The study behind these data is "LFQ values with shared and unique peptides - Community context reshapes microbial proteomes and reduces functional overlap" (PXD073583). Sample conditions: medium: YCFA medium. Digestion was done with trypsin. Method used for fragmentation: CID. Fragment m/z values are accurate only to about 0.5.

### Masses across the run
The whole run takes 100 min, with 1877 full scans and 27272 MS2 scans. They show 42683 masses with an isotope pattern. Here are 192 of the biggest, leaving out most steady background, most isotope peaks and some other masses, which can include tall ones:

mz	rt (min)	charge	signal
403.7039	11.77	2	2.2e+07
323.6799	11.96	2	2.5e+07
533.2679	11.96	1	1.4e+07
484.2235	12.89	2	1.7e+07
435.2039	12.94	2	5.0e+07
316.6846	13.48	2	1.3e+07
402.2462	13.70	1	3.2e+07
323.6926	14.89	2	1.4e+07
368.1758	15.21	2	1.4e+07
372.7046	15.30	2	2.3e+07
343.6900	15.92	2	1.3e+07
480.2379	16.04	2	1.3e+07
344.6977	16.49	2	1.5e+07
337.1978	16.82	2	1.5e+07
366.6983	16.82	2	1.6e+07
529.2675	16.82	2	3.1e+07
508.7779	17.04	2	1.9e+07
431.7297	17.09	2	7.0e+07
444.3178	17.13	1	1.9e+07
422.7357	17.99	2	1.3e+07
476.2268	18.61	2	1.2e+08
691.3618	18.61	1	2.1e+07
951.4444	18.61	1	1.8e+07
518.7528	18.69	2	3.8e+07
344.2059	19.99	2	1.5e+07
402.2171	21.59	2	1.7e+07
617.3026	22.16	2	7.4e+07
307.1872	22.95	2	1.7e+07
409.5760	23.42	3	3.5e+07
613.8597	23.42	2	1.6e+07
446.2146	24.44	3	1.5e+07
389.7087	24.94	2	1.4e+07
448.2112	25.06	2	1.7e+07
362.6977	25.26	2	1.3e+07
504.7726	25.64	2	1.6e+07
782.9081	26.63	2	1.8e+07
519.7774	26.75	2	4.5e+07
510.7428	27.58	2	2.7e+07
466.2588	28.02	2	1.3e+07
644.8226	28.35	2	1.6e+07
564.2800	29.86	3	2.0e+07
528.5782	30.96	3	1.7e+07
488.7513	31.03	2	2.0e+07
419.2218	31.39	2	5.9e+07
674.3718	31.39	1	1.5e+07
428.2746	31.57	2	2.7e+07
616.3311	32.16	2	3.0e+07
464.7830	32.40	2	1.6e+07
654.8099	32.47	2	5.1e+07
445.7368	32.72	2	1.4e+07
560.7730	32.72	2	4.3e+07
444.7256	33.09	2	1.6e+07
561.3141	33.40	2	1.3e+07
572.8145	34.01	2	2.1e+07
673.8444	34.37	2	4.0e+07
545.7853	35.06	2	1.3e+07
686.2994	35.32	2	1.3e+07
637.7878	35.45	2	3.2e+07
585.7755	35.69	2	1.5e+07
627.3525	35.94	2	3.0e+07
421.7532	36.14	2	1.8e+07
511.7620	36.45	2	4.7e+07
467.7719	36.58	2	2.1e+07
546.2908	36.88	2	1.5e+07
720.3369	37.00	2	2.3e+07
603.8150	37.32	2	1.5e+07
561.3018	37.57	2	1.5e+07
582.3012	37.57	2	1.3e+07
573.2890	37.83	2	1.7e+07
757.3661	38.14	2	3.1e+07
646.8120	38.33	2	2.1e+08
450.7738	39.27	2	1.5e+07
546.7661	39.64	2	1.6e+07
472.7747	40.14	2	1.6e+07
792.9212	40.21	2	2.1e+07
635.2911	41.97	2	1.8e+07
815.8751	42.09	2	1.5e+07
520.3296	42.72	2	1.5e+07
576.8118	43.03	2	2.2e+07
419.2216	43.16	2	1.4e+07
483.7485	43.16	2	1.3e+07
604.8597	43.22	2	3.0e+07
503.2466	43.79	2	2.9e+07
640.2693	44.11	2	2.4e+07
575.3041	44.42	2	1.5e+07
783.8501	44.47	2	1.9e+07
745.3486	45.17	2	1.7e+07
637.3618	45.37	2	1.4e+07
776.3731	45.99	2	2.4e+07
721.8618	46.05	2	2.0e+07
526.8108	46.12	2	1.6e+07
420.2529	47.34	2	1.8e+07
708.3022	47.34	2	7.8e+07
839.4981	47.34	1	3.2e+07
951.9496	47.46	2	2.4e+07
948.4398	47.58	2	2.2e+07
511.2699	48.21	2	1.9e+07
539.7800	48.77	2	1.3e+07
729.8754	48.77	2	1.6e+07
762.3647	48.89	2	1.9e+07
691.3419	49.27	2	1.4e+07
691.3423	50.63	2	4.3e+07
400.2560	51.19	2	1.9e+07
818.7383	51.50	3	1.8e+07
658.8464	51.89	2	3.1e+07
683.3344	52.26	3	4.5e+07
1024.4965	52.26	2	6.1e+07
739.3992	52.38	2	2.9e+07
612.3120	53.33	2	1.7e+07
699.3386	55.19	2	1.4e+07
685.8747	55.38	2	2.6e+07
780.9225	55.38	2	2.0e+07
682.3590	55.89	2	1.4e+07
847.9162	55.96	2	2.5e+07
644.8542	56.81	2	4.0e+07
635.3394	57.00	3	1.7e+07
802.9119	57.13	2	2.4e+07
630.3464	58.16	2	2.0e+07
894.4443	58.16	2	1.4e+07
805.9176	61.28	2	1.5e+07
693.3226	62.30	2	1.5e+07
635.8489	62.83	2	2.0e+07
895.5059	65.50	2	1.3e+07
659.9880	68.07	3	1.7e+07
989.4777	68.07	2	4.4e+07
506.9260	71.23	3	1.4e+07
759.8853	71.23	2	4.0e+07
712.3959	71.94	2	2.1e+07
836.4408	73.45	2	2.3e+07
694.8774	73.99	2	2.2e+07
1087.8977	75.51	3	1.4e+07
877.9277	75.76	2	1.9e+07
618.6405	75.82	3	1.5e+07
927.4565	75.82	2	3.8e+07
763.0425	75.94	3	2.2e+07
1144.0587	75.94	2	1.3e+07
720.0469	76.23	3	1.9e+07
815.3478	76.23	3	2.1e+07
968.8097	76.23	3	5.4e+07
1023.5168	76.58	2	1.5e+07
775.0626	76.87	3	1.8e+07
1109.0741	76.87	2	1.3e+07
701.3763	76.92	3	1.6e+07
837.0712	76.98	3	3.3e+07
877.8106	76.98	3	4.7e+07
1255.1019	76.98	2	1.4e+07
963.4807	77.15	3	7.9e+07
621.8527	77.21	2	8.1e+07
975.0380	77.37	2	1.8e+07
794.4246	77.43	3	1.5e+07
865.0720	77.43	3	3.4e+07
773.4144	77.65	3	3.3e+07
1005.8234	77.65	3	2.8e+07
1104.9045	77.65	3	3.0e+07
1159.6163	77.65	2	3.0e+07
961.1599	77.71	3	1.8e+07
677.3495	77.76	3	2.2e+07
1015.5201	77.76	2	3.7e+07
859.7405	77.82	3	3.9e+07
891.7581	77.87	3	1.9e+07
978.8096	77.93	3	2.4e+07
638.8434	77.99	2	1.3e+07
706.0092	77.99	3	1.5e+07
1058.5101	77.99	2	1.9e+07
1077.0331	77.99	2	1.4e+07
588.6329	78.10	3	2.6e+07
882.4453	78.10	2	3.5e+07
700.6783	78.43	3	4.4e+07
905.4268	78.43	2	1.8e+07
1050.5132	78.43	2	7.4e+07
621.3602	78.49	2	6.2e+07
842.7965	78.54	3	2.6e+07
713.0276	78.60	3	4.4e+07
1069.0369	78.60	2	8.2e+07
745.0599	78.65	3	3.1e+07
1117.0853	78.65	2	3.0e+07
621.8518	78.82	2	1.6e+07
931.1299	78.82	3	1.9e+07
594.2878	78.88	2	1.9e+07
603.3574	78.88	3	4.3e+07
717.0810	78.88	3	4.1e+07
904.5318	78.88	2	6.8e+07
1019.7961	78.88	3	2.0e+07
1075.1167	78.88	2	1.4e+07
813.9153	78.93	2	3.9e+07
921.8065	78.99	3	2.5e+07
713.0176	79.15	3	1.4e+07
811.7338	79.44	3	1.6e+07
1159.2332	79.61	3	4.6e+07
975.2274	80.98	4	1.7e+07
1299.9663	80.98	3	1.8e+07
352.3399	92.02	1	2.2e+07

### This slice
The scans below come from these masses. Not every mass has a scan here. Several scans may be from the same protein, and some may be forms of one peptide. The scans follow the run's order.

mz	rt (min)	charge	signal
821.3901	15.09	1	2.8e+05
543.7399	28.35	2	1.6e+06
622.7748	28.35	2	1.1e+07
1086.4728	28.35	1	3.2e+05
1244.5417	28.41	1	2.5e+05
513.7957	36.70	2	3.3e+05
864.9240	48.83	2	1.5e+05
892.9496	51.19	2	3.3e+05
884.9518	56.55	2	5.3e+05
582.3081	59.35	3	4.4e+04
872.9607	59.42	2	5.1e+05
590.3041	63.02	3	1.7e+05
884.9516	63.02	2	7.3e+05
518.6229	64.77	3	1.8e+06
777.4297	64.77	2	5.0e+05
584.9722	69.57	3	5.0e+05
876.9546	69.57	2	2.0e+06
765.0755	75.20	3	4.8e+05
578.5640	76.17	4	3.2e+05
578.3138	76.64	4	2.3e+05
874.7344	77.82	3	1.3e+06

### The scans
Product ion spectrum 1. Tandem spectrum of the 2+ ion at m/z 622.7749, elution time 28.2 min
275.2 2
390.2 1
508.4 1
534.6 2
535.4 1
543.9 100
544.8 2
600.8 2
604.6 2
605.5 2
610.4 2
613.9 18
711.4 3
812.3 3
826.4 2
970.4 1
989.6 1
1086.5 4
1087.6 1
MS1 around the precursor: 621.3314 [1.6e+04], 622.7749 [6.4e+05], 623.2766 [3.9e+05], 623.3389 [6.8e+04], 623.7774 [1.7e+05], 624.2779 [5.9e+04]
Hits:
* GTPYDTGYDQK [99%]
From: Oxaloacetate decarboxylase, alpha subunit (SAMN02745229_02299, A0A1M5ZJA4, Butyrivibrio fibrisolvens)
Annotation: 275.2 [y2] | 390.2 [y3] | 711.4 [y6] | 826.4 [y7] | 1086.5 [y9] | 543.9 [y9++] | 970.4 [b9] | 535.4 [y4-H2O] | 534.6 [y9-H2O++] | 613.9 [p-H2O++] | 1087.6 [y9 13C]

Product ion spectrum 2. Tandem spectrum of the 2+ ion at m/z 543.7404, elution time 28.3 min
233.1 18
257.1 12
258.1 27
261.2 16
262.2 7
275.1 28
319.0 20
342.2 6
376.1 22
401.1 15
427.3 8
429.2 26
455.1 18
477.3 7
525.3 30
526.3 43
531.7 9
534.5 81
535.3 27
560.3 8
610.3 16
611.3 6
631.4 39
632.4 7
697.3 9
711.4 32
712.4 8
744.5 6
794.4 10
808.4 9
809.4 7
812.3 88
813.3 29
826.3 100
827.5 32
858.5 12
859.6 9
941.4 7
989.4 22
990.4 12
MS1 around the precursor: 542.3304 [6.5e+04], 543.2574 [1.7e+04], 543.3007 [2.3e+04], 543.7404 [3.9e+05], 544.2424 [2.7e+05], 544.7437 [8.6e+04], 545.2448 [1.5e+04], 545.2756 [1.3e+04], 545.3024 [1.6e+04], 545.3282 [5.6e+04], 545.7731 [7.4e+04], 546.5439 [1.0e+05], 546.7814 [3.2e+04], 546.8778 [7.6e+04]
Against scan 1, the neutral mass is about 158.07 Da lighter. The two peak together, so the shorter may have broken off the longer in the ion source. Shared peaks include that scan's y2, y6 and y7. Shifted by that mass: scan 1's b9 to 812.3 (b7 here).
Hits:
* PYDTGYDQK [99%]
From: Oxaloacetate decarboxylase, alpha subunit (SAMN02745229_02299, A0A1M5ZJA4, Butyrivibrio fibrisolvens)
Annotation: 275.1 [y2] | 610.3 [y5] | 711.4 [y6] | 826.3 [y7] | 989.4 [y8] | 261.2 [b2] | 376.1 [b3] | 477.3 [b4] | 697.3 [b6] | 812.3 [b7] | 257.1 [y2-H2O] | 258.1 [y2-NH3] | 808.4 [y7-H2O] | 233.1 [a2] | 534.5 [p-H2O++] | 611.3 [y5 13C] | 712.4 [y6 13C] | 813.3 [b7 13C] | 827.5 [y7 13C] | 990.4 [y8 13C]

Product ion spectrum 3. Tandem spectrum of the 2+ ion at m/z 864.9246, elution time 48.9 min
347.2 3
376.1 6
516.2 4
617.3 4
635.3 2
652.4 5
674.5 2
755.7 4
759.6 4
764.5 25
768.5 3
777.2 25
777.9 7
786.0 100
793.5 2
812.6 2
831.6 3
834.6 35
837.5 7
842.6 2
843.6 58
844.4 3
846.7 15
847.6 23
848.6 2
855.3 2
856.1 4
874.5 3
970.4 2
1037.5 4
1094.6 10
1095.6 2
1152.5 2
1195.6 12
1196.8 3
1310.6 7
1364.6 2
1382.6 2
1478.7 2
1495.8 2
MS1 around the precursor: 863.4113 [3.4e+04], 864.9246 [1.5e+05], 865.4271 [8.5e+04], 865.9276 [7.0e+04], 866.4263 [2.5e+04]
Relative to scan 1, the neutral mass is about 484.30 Da heavier. The peaks in common include that scan's b9. Shifted by that mass, divided by the ion's charge: that scan's y2 to 759.6 (y6 here), y3 to 874.5 (y7 here), y6 to 1195.6 (y10 here), y7 to 1310.6 (y11 here), y9++ to 786.0 (y13++ here).
Hits:
* GTPYDTGYDQK(carb)ILSK [90%]
From: Oxaloacetate decarboxylase, alpha subunit (SAMN02745229_02299, A0A1M5ZJA4, Butyrivibrio fibrisolvens)
Annotation: 347.2 [y3] | 759.6 [y6] | 874.5 [y7] | 1037.5 [y8] | 1094.6 [y9] | 1195.6 [y10] | 1310.6 [y11] | 786.0 [y13++] | 635.3 [b6] | 855.3 [b8] | 970.4 [b9] | 1382.6 [b12] | 1495.8 [b13] | 777.2 [y13-H2O++] | 516.2 [b5-H2O] | 617.3 [b6-H2O] | 1364.6 [b12-H2O] | 1478.7 [b13-NH3] | 856.1 [p-H2O++] | 1095.6 [y9 13C]

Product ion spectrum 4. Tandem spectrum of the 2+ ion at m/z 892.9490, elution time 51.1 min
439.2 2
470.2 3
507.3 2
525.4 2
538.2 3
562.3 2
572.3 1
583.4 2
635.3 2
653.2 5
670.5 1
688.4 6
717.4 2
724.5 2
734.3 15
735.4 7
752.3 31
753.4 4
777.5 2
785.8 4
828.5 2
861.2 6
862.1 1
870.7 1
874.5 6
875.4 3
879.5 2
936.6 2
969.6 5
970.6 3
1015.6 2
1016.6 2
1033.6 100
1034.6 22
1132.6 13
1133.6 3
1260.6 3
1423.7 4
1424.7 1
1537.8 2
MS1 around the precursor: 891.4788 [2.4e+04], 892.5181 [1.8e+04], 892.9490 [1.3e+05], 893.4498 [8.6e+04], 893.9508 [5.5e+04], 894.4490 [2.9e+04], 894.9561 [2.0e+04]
Hits:
* TLM(ox)YQVPGGM(ox)LSNLTK [99%]
From: Oxaloacetate decarboxylase, alpha subunit (SAMN02745229_02299, A0A1M5ZJA4, Butyrivibrio fibrisolvens)
Annotation: 562.3 [y5] | 879.5 [y8] | 1033.6 [y10] | 1132.6 [y11] | 1260.6 [y12] | 1423.7 [y13] | 785.8 [y14++] | 653.2 [b5] | 752.3 [b6] | 1537.8 [b14] | 635.3 [b5-H2O] | 734.3 [b6-H2O] | 753.4 [b6 13C] | 1034.6 [y10 13C] | 1133.6 [y11 13C]

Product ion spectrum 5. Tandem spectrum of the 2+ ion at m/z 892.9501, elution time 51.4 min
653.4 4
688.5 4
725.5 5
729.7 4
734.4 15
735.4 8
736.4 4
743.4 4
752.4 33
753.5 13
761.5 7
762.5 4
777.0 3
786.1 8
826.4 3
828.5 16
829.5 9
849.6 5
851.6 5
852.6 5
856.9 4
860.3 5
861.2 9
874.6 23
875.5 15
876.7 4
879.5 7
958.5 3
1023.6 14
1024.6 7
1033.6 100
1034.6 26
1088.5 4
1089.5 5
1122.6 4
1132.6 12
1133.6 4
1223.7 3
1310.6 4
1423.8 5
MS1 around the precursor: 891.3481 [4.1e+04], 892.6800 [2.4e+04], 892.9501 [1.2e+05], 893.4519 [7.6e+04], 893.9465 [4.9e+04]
The same precursor as scan 4 and at about the same time. Shared peaks include scan 4's b5, b6, y8, y10, y11, y13 and y14++.
Hits:
* TLM(ox)YQVPGGM(ox)LSNLTK [99%]
From: Oxaloacetate decarboxylase, alpha subunit (SAMN02745229_02299, A0A1M5ZJA4, Butyrivibrio fibrisolvens)
Annotation: 879.5 [y8] | 1033.6 [y10] | 1132.6 [y11] | 1423.8 [y13] | 786.1 [y14++] | 653.4 [b5] | 752.4 [b6] | 849.6 [b7] | 1223.7 [b11] | 1310.6 [b12] | 734.4 [b6-H2O] | 753.5 [b6 13C] | 1034.6 [y10 13C] | 1133.6 [y11 13C]

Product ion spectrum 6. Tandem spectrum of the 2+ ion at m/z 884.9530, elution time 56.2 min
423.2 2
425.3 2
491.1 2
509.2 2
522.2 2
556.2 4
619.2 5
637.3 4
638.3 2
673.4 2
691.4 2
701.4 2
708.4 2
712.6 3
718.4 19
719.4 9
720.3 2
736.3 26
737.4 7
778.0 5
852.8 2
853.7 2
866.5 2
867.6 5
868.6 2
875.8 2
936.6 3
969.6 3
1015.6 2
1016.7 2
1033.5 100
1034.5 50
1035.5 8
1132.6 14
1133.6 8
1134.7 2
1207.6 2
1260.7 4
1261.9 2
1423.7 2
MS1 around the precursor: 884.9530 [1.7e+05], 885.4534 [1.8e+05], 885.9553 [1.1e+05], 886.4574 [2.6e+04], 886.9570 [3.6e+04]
Against scan 4, the neutral mass is about 15.99 Da lighter. The peaks in common include that scan's y10, y11 and y12. Moved by the same mass, divided by the ion's charge: that scan's b5 to 637.3, b6 to 736.3, y14++ to 778.0.
Hits:
* TLMYQVPGGM(ox)LSNLTK [90%]
From: Oxaloacetate decarboxylase, alpha subunit (SAMN02745229_02299, A0A1M5ZJA4, Butyrivibrio fibrisolvens)
Annotation: 936.6 [y9] | 1033.5 [y10] | 1132.6 [y11] | 1260.7 [y12] | 712.6 [y13++] | 778.0 [y14++] | 509.2 [b4] | 637.3 [b5] | 736.3 [b6] | 1207.6 [b11] | 1015.6 [y10-H2O] | 1016.7 [y10-NH3] | 619.2 [b5-H2O] | 718.4 [b6-H2O] | 638.3 [b5 13C] | 737.4 [b6 13C] | 1034.5 [y10 13C] | 1133.6 [y11 13C] | 1261.9 [y12 13C]

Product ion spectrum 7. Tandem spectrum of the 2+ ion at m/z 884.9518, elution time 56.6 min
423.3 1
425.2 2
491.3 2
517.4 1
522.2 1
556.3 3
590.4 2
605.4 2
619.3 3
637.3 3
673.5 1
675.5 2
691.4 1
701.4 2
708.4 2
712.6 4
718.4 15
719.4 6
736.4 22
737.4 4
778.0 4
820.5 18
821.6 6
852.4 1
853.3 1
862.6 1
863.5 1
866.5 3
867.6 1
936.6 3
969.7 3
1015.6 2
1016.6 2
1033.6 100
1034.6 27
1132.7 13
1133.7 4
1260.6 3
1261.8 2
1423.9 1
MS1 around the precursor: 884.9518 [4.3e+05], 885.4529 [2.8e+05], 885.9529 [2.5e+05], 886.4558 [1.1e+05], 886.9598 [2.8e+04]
Same precursor as scan 6 and at about the same time. Shared peaks include scan 6's b5, b6, y9, y10, y11, y12, y13++ and y14++.
Hits:
* TLMYQVPGGM(ox)LSNLTK [90%]
From: Oxaloacetate decarboxylase, alpha subunit (SAMN02745229_02299, A0A1M5ZJA4, Butyrivibrio fibrisolvens)
Annotation: 936.6 [y9] | 1033.6 [y10] | 1132.7 [y11] | 1260.6 [y12] | 712.6 [y13++] | 778.0 [y14++] | 637.3 [b5] | 736.4 [b6] | 1015.6 [y10-H2O] | 1016.6 [y10-NH3] | 491.3 [b4-H2O] | 619.3 [b5-H2O] | 718.4 [b6-H2O] | 708.4 [a6] | 737.4 [b6 13C] | 1034.6 [y10 13C] | 1133.7 [y11 13C] | 1261.8 [y12 13C]

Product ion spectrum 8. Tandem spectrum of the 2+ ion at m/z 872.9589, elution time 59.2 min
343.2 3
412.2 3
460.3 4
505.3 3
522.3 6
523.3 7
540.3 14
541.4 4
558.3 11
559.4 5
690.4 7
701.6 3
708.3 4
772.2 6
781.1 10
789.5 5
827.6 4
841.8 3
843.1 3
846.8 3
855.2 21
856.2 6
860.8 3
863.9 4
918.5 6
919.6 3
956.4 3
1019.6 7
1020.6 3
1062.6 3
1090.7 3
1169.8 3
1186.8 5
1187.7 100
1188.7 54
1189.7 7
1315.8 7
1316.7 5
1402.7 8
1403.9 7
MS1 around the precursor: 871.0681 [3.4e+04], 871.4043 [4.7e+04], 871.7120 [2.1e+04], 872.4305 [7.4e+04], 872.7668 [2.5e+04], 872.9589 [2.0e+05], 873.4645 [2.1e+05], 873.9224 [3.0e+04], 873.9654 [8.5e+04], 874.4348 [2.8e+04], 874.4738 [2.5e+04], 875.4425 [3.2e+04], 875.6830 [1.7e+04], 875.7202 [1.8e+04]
Hits:
* ALGTSQPATEVMVEALK [99%]
From: Oxaloacetate decarboxylase, alpha subunit (SAMN02745229_02299, A0A1M5ZJA4, Butyrivibrio fibrisolvens)
Annotation: 460.3 [y4] | 559.4 [y5] | 690.4 [y6] | 789.5 [y7] | 918.5 [y8] | 1019.6 [y9] | 1090.7 [y10] | 1187.7 [y11] | 1315.8 [y12] | 1402.7 [y13] | 781.1 [y15++] | 343.2 [b4] | 558.3 [b6] | 827.6 [b9] | 1186.8 [b12] | 1169.8 [y11-H2O] | 412.2 [b5-H2O] | 540.3 [b6-H2O] | 919.6 [y8 13C] | 1020.6 [y9 13C] | 1188.7 [y11 13C] | 1316.7 [y12 13C] | 1403.9 [y13 13C]

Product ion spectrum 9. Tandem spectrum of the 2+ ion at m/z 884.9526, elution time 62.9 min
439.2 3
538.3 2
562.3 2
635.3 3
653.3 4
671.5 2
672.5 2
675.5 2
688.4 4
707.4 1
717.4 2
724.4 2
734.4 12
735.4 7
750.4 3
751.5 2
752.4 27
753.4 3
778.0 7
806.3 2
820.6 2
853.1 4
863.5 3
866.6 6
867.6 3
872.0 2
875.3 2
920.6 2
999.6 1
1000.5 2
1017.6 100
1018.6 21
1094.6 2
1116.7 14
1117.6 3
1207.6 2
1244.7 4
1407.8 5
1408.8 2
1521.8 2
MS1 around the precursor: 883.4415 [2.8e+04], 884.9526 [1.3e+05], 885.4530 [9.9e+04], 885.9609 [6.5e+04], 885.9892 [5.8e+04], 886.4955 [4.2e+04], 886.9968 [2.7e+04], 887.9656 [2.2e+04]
Against scan 4, the neutral mass is about 15.99 Da lighter. Shared peaks include scan 4's b5, b6 and y5. Moved by the same mass: scan 4's b14 to 1521.8, y8 to 863.5, y10 to 1017.6, y11 to 1116.7, y12 to 1244.7.
Hits:
* TLM(ox)YQVPGGMLSNLTK [99%]
From: Oxaloacetate decarboxylase, alpha subunit (SAMN02745229_02299, A0A1M5ZJA4, Butyrivibrio fibrisolvens)
Annotation: 562.3 [y5] | 675.5 [y6] | 863.5 [y8] | 1017.6 [y10] | 1116.7 [y11] | 1244.7 [y12] | 1407.8 [y13] | 778.0 [y14++] | 653.3 [b5] | 752.4 [b6] | 1094.6 [b10] | 1207.6 [b11] | 1521.8 [b14] | 999.6 [y10-H2O] | 1000.5 [y10-NH3] | 635.3 [b5-H2O] | 734.4 [b6-H2O] | 724.4 [a6] | 753.4 [b6 13C] | 1018.6 [y10 13C] | 1117.6 [y11 13C]

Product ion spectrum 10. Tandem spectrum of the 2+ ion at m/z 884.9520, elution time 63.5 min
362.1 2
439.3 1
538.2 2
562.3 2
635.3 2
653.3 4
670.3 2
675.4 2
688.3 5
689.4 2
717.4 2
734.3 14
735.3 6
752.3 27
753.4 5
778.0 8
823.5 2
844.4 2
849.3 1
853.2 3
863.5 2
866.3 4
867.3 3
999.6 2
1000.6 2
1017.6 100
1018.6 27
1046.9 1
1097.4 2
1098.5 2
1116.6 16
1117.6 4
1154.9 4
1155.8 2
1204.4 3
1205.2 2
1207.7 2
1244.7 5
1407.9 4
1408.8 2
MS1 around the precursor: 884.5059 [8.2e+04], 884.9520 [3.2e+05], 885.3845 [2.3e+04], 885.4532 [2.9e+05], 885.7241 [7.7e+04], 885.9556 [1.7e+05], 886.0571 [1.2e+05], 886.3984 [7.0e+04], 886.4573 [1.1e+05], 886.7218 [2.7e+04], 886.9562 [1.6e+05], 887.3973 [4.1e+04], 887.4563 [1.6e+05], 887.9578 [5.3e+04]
The same precursor as scan 9. Recurring here: scan 9's b11, y5, y6, y8, y10, y11, y12 and y14++.
Hits:
* TLM(ox)YQVPGGMLSNLTK [99%]
From: Oxaloacetate decarboxylase, alpha subunit (SAMN02745229_02299, A0A1M5ZJA4, Butyrivibrio fibrisolvens)
Annotation: 562.3 [y5] | 675.4 [y6] | 863.5 [y8] | 1017.6 [y10] | 1116.6 [y11] | 1244.7 [y12] | 778.0 [y14++] | 653.3 [b5] | 752.3 [b6] | 1207.7 [b11] | 999.6 [y10-H2O] | 635.3 [b5-H2O] | 734.3 [b6-H2O] | 753.4 [b6 13C] | 1018.6 [y10 13C] | 1117.6 [y11 13C]

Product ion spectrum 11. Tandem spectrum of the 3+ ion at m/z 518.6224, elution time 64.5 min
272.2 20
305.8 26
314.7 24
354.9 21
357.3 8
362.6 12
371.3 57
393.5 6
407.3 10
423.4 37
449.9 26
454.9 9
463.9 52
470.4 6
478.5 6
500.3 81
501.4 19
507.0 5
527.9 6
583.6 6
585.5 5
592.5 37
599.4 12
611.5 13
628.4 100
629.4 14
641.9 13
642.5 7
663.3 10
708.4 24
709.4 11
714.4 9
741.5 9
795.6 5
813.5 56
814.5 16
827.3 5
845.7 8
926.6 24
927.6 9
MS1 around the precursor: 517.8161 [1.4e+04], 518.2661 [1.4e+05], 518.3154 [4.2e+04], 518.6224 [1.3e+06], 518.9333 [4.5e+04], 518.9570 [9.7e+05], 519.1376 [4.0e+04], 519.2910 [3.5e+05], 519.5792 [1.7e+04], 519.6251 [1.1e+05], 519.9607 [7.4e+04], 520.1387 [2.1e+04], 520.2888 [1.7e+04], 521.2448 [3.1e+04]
Hits:
* LDKLEDVLQEVPR [99%]
From: Oxaloacetate decarboxylase, alpha subunit (SAMN02745229_02299, A0A1M5ZJA4, Butyrivibrio fibrisolvens)
Annotation: 272.2 [y2] | 371.3 [y3] | 500.3 [y4] | 628.4 [y5] | 314.7 [y5++] | 741.5 [y6] | 478.5 [y8++] | 663.3 [y11++] | 357.3 [b3] | 470.4 [b4] | 714.4 [b6] | 813.5 [b7] | 407.3 [b7++] | 926.6 [b8] | 463.9 [b8++] | 527.9 [b9++] | 592.5 [b10++] | 641.9 [b11++] | 611.5 [y5-NH3] | 795.6 [b7-H2O] | 454.9 [b8-H2O++] | 583.6 [b10-H2O++] | 599.4 [b5 or y10++] | 501.4 [y4 13C] | 629.4 [y5 13C] | 814.5 [b7 13C] | 927.6 [b8 13C]

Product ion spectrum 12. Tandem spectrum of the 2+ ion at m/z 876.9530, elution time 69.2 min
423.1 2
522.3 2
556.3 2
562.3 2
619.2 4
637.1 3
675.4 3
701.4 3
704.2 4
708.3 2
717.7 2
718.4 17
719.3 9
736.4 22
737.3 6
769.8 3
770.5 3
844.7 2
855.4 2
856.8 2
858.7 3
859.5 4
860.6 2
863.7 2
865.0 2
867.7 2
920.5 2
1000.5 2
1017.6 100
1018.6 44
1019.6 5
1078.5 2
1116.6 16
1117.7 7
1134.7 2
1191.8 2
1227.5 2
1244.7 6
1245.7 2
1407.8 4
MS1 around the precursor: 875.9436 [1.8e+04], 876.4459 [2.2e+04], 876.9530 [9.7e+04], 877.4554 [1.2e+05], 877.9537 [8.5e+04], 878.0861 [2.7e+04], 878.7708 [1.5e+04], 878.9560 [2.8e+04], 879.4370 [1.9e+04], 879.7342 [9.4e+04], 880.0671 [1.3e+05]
Against scan 7, this peptide measures about 16.00 Da lighter. Shared peaks include scan 7's b6. Moved by the same mass: scan 7's y9 to 920.5, y10 to 1017.6, y11 to 1116.6, y12 to 1244.7.
Hits:
* TLMYQVPGGMLSNLTK [99%]
From: Oxaloacetate decarboxylase, alpha subunit (SAMN02745229_02299, A0A1M5ZJA4, Butyrivibrio fibrisolvens)
Annotation: 562.3 [y5] | 675.4 [y6] | 920.5 [y9] | 1017.6 [y10] | 1116.6 [y11] | 1244.7 [y12] | 1407.8 [y13] | 736.4 [b6] | 1078.5 [b10] | 1191.8 [b11] | 1000.5 [y10-NH3] | 619.2 [b5-H2O] | 718.4 [b6-H2O] | 737.3 [b6 13C] | 1018.6 [y10 13C] | 1117.7 [y11 13C] | 1245.7 [y12 13C]

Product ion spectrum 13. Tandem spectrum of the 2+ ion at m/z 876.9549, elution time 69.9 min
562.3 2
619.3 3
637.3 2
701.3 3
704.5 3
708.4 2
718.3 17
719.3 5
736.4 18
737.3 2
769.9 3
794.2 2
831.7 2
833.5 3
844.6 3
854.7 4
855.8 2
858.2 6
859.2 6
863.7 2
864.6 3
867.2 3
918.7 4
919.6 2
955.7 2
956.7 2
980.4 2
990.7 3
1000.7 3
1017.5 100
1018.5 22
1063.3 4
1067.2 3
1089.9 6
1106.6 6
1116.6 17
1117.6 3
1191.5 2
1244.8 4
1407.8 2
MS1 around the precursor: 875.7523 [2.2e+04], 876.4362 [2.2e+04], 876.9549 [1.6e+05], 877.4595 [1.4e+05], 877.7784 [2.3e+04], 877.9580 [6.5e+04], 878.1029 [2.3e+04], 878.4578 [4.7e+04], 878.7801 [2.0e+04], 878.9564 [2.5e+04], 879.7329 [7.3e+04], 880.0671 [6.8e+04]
Same precursor as scan 12. Shared peaks include that scan's b6, b11, y5, y10, y11, y12 and y13.
Hits:
* TLMYQVPGGMLSNLTK [99%]
From: Oxaloacetate decarboxylase, alpha subunit (SAMN02745229_02299, A0A1M5ZJA4, Butyrivibrio fibrisolvens)
Annotation: 562.3 [y5] | 1017.5 [y10] | 1116.6 [y11] | 1244.8 [y12] | 1407.8 [y13] | 704.5 [y13++] | 769.9 [y14++] | 637.3 [b5] | 736.4 [b6] | 833.5 [b7] | 1191.5 [b11] | 619.3 [b5-H2O] | 718.3 [b6-H2O] | 708.4 [a6] | 737.3 [b6 13C] | 1018.5 [y10 13C] | 1117.6 [y11 13C]

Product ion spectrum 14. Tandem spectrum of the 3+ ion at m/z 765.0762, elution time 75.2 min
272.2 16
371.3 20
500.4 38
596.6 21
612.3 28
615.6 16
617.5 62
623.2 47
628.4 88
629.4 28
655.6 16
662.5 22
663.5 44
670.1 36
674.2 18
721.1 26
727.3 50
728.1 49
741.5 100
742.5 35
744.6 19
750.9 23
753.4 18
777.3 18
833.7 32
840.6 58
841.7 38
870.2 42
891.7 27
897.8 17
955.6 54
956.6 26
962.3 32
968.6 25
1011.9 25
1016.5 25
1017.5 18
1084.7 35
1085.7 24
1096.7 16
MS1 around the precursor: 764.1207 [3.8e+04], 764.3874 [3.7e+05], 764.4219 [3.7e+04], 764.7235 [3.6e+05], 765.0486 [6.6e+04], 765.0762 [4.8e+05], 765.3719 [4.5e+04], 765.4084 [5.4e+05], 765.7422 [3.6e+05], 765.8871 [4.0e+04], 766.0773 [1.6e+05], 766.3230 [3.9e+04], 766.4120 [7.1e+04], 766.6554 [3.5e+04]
Relative to scan 11, the neutral mass is about 739.36 Da heavier. Recurring here: that scan's y2, y4, y5, y6 and y11++. Moved by the same mass, divided by the ion's charge: that scan's b3 to 1096.7 (b10 here), b8++ to 833.7 (b15++ here), b9++ to 897.8 (b16++ here), b10++ to 962.3 (b17++ here), b11++ to 1011.9 (b18++ here).
Hits:
* (pyro)-QLSDQGKLDKLEDVLQEVPR [99%]
From: Oxaloacetate decarboxylase, alpha subunit (SAMN02745229_02299, A0A1M5ZJA4, Butyrivibrio fibrisolvens)
Annotation: 272.2 [y2] | 500.4 [y4] | 628.4 [y5] | 741.5 [y6] | 840.6 [y7] | 955.6 [y8] | 1084.7 [y9] | 663.5 [y11++] | 721.1 [y12++] | 870.2 [y15++] | 623.2 [y16+++] | 612.3 [b6] | 968.6 [b9] | 1096.7 [b10] | 670.1 [b12++] | 727.3 [b13++] | 833.7 [b15++] | 897.8 [b16++] | 962.3 [b17++] | 1011.9 [b18++] | 596.6 [b11-H2O++] | 371.3 [y3 or y6++] | 777.3 [b14++ or y13++] | 629.4 [y5 13C] | 742.5 [y6 13C] | 956.6 [y8 13C] | 1085.7 [y9 13C]

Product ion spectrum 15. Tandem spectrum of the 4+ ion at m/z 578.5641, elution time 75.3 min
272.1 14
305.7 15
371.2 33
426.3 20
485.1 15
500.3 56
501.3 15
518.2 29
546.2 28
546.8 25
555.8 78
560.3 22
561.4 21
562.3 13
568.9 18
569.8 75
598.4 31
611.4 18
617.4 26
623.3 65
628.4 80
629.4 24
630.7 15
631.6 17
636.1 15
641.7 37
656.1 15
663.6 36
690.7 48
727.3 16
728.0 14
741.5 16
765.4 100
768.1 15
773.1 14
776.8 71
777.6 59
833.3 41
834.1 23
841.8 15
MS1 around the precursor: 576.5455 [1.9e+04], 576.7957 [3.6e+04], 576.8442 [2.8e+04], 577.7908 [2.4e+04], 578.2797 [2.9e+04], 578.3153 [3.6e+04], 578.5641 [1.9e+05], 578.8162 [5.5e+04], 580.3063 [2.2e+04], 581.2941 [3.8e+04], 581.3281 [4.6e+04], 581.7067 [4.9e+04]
Hits:
* QLSDQGKLDKLEDVLQEVPR with an M+1 precursor [99%]
From: Oxaloacetate decarboxylase, alpha subunit (SAMN02745229_02299, A0A1M5ZJA4, Butyrivibrio fibrisolvens)
Annotation: 272.1 [y2] | 371.2 [y3] | 500.3 [y4] | 628.4 [y5] | 741.5 [y6] | 663.6 [y11++] | 777.6 [y13++] | 623.3 [y16+++] | 690.7 [y18+++] | 426.3 [b4-H2O] | 611.4 [y5-NH3 or b6-H2O] | 841.8 [y14++ or b15++] | 501.3 [y4 13C]

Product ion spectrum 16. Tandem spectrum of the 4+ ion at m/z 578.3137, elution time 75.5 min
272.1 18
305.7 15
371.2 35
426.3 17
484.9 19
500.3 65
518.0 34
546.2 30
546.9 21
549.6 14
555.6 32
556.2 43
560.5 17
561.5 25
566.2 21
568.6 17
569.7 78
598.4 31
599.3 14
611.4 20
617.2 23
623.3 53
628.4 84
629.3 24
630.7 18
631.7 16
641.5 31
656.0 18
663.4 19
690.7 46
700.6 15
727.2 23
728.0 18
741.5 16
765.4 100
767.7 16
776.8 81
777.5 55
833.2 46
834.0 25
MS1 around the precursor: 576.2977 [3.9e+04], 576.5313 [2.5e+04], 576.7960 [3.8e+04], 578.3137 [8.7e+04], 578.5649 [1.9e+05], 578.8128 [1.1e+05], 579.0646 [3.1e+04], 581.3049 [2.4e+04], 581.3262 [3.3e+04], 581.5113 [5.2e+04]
Compared with scan 14, the neutral mass is about 17.02 Da heavier. Shared peaks include that scan's y2, y4, y5, y6, y11++ and y16+++.
Hits:
* QLSDQGKLDKLEDVLQEVPR [99%]
From: Oxaloacetate decarboxylase, alpha subunit (SAMN02745229_02299, A0A1M5ZJA4, Butyrivibrio fibrisolvens)
Annotation: 272.1 [y2] | 371.2 [y3] | 500.3 [y4] | 628.4 [y5] | 741.5 [y6] | 663.4 [y11++] | 777.5 [y13++] | 623.3 [y16+++] | 690.7 [y18+++] | 426.3 [b4-H2O] | 611.4 [y5-NH3 or b6-H2O]

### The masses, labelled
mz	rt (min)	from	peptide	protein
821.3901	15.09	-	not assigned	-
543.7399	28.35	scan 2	PYDTGYDQK	Oxaloacetate decarboxylase, alpha subunit (A0A1M5ZJA4)
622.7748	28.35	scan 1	GTPYDTGYDQK	Oxaloacetate decarboxylase, alpha subunit (A0A1M5ZJA4)
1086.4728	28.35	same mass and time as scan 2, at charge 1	PYDTGYDQK	Oxaloacetate decarboxylase, alpha subunit (A0A1M5ZJA4)
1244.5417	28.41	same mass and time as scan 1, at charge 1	GTPYDTGYDQK	Oxaloacetate decarboxylase, alpha subunit (A0A1M5ZJA4)
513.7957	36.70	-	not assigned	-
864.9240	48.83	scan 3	GTPYDTGYDQK(carb)ILSK	Oxaloacetate decarboxylase, alpha subunit (A0A1M5ZJA4)
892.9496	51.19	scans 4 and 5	TLM(ox)YQVPGGM(ox)LSNLTK	Oxaloacetate decarboxylase, alpha subunit (A0A1M5ZJA4)
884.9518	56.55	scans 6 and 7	TLMYQVPGGM(ox)LSNLTK	Oxaloacetate decarboxylase, alpha subunit (A0A1M5ZJA4)
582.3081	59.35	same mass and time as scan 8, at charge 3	ALGTSQPATEVMVEALK	Oxaloacetate decarboxylase, alpha subunit (A0A1M5ZJA4)
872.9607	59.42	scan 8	ALGTSQPATEVMVEALK	Oxaloacetate decarboxylase, alpha subunit (A0A1M5ZJA4)
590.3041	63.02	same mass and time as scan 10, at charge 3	TLM(ox)YQVPGGMLSNLTK	Oxaloacetate decarboxylase, alpha subunit (A0A1M5ZJA4)
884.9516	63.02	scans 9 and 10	TLM(ox)YQVPGGMLSNLTK	Oxaloacetate decarboxylase, alpha subunit (A0A1M5ZJA4)
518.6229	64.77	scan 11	LDKLEDVLQEVPR	Oxaloacetate decarboxylase, alpha subunit (A0A1M5ZJA4)
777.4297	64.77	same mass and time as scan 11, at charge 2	LDKLEDVLQEVPR	Oxaloacetate decarboxylase, alpha subunit (A0A1M5ZJA4)
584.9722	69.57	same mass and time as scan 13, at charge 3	TLMYQVPGGMLSNLTK	Oxaloacetate decarboxylase, alpha subunit (A0A1M5ZJA4)
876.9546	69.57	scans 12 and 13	TLMYQVPGGMLSNLTK	Oxaloacetate decarboxylase, alpha subunit (A0A1M5ZJA4)
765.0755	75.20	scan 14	(pyro)-QLSDQGKLDKLEDVLQEVPR	Oxaloacetate decarboxylase, alpha subunit (A0A1M5ZJA4)
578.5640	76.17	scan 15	QLSDQGKLDKLEDVLQEVPR with an M+1 precursor	Oxaloacetate decarboxylase, alpha subunit (A0A1M5ZJA4)
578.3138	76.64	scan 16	QLSDQGKLDKLEDVLQEVPR	Oxaloacetate decarboxylase, alpha subunit (A0A1M5ZJA4)
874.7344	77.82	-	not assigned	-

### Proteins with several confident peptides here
- Scans 1, 2, 3, 4, 5, 6, 7, 8, 9, 10, 11, 12, 13, 14, 15 and 16: 7 peptides of Oxaloacetate decarboxylase, alpha subunit (SAMN02745229_02299, A0A1M5ZJA4, Butyrivibrio fibrisolvens). These scans cover residues 239-270 and 299-334 of its 470 residues.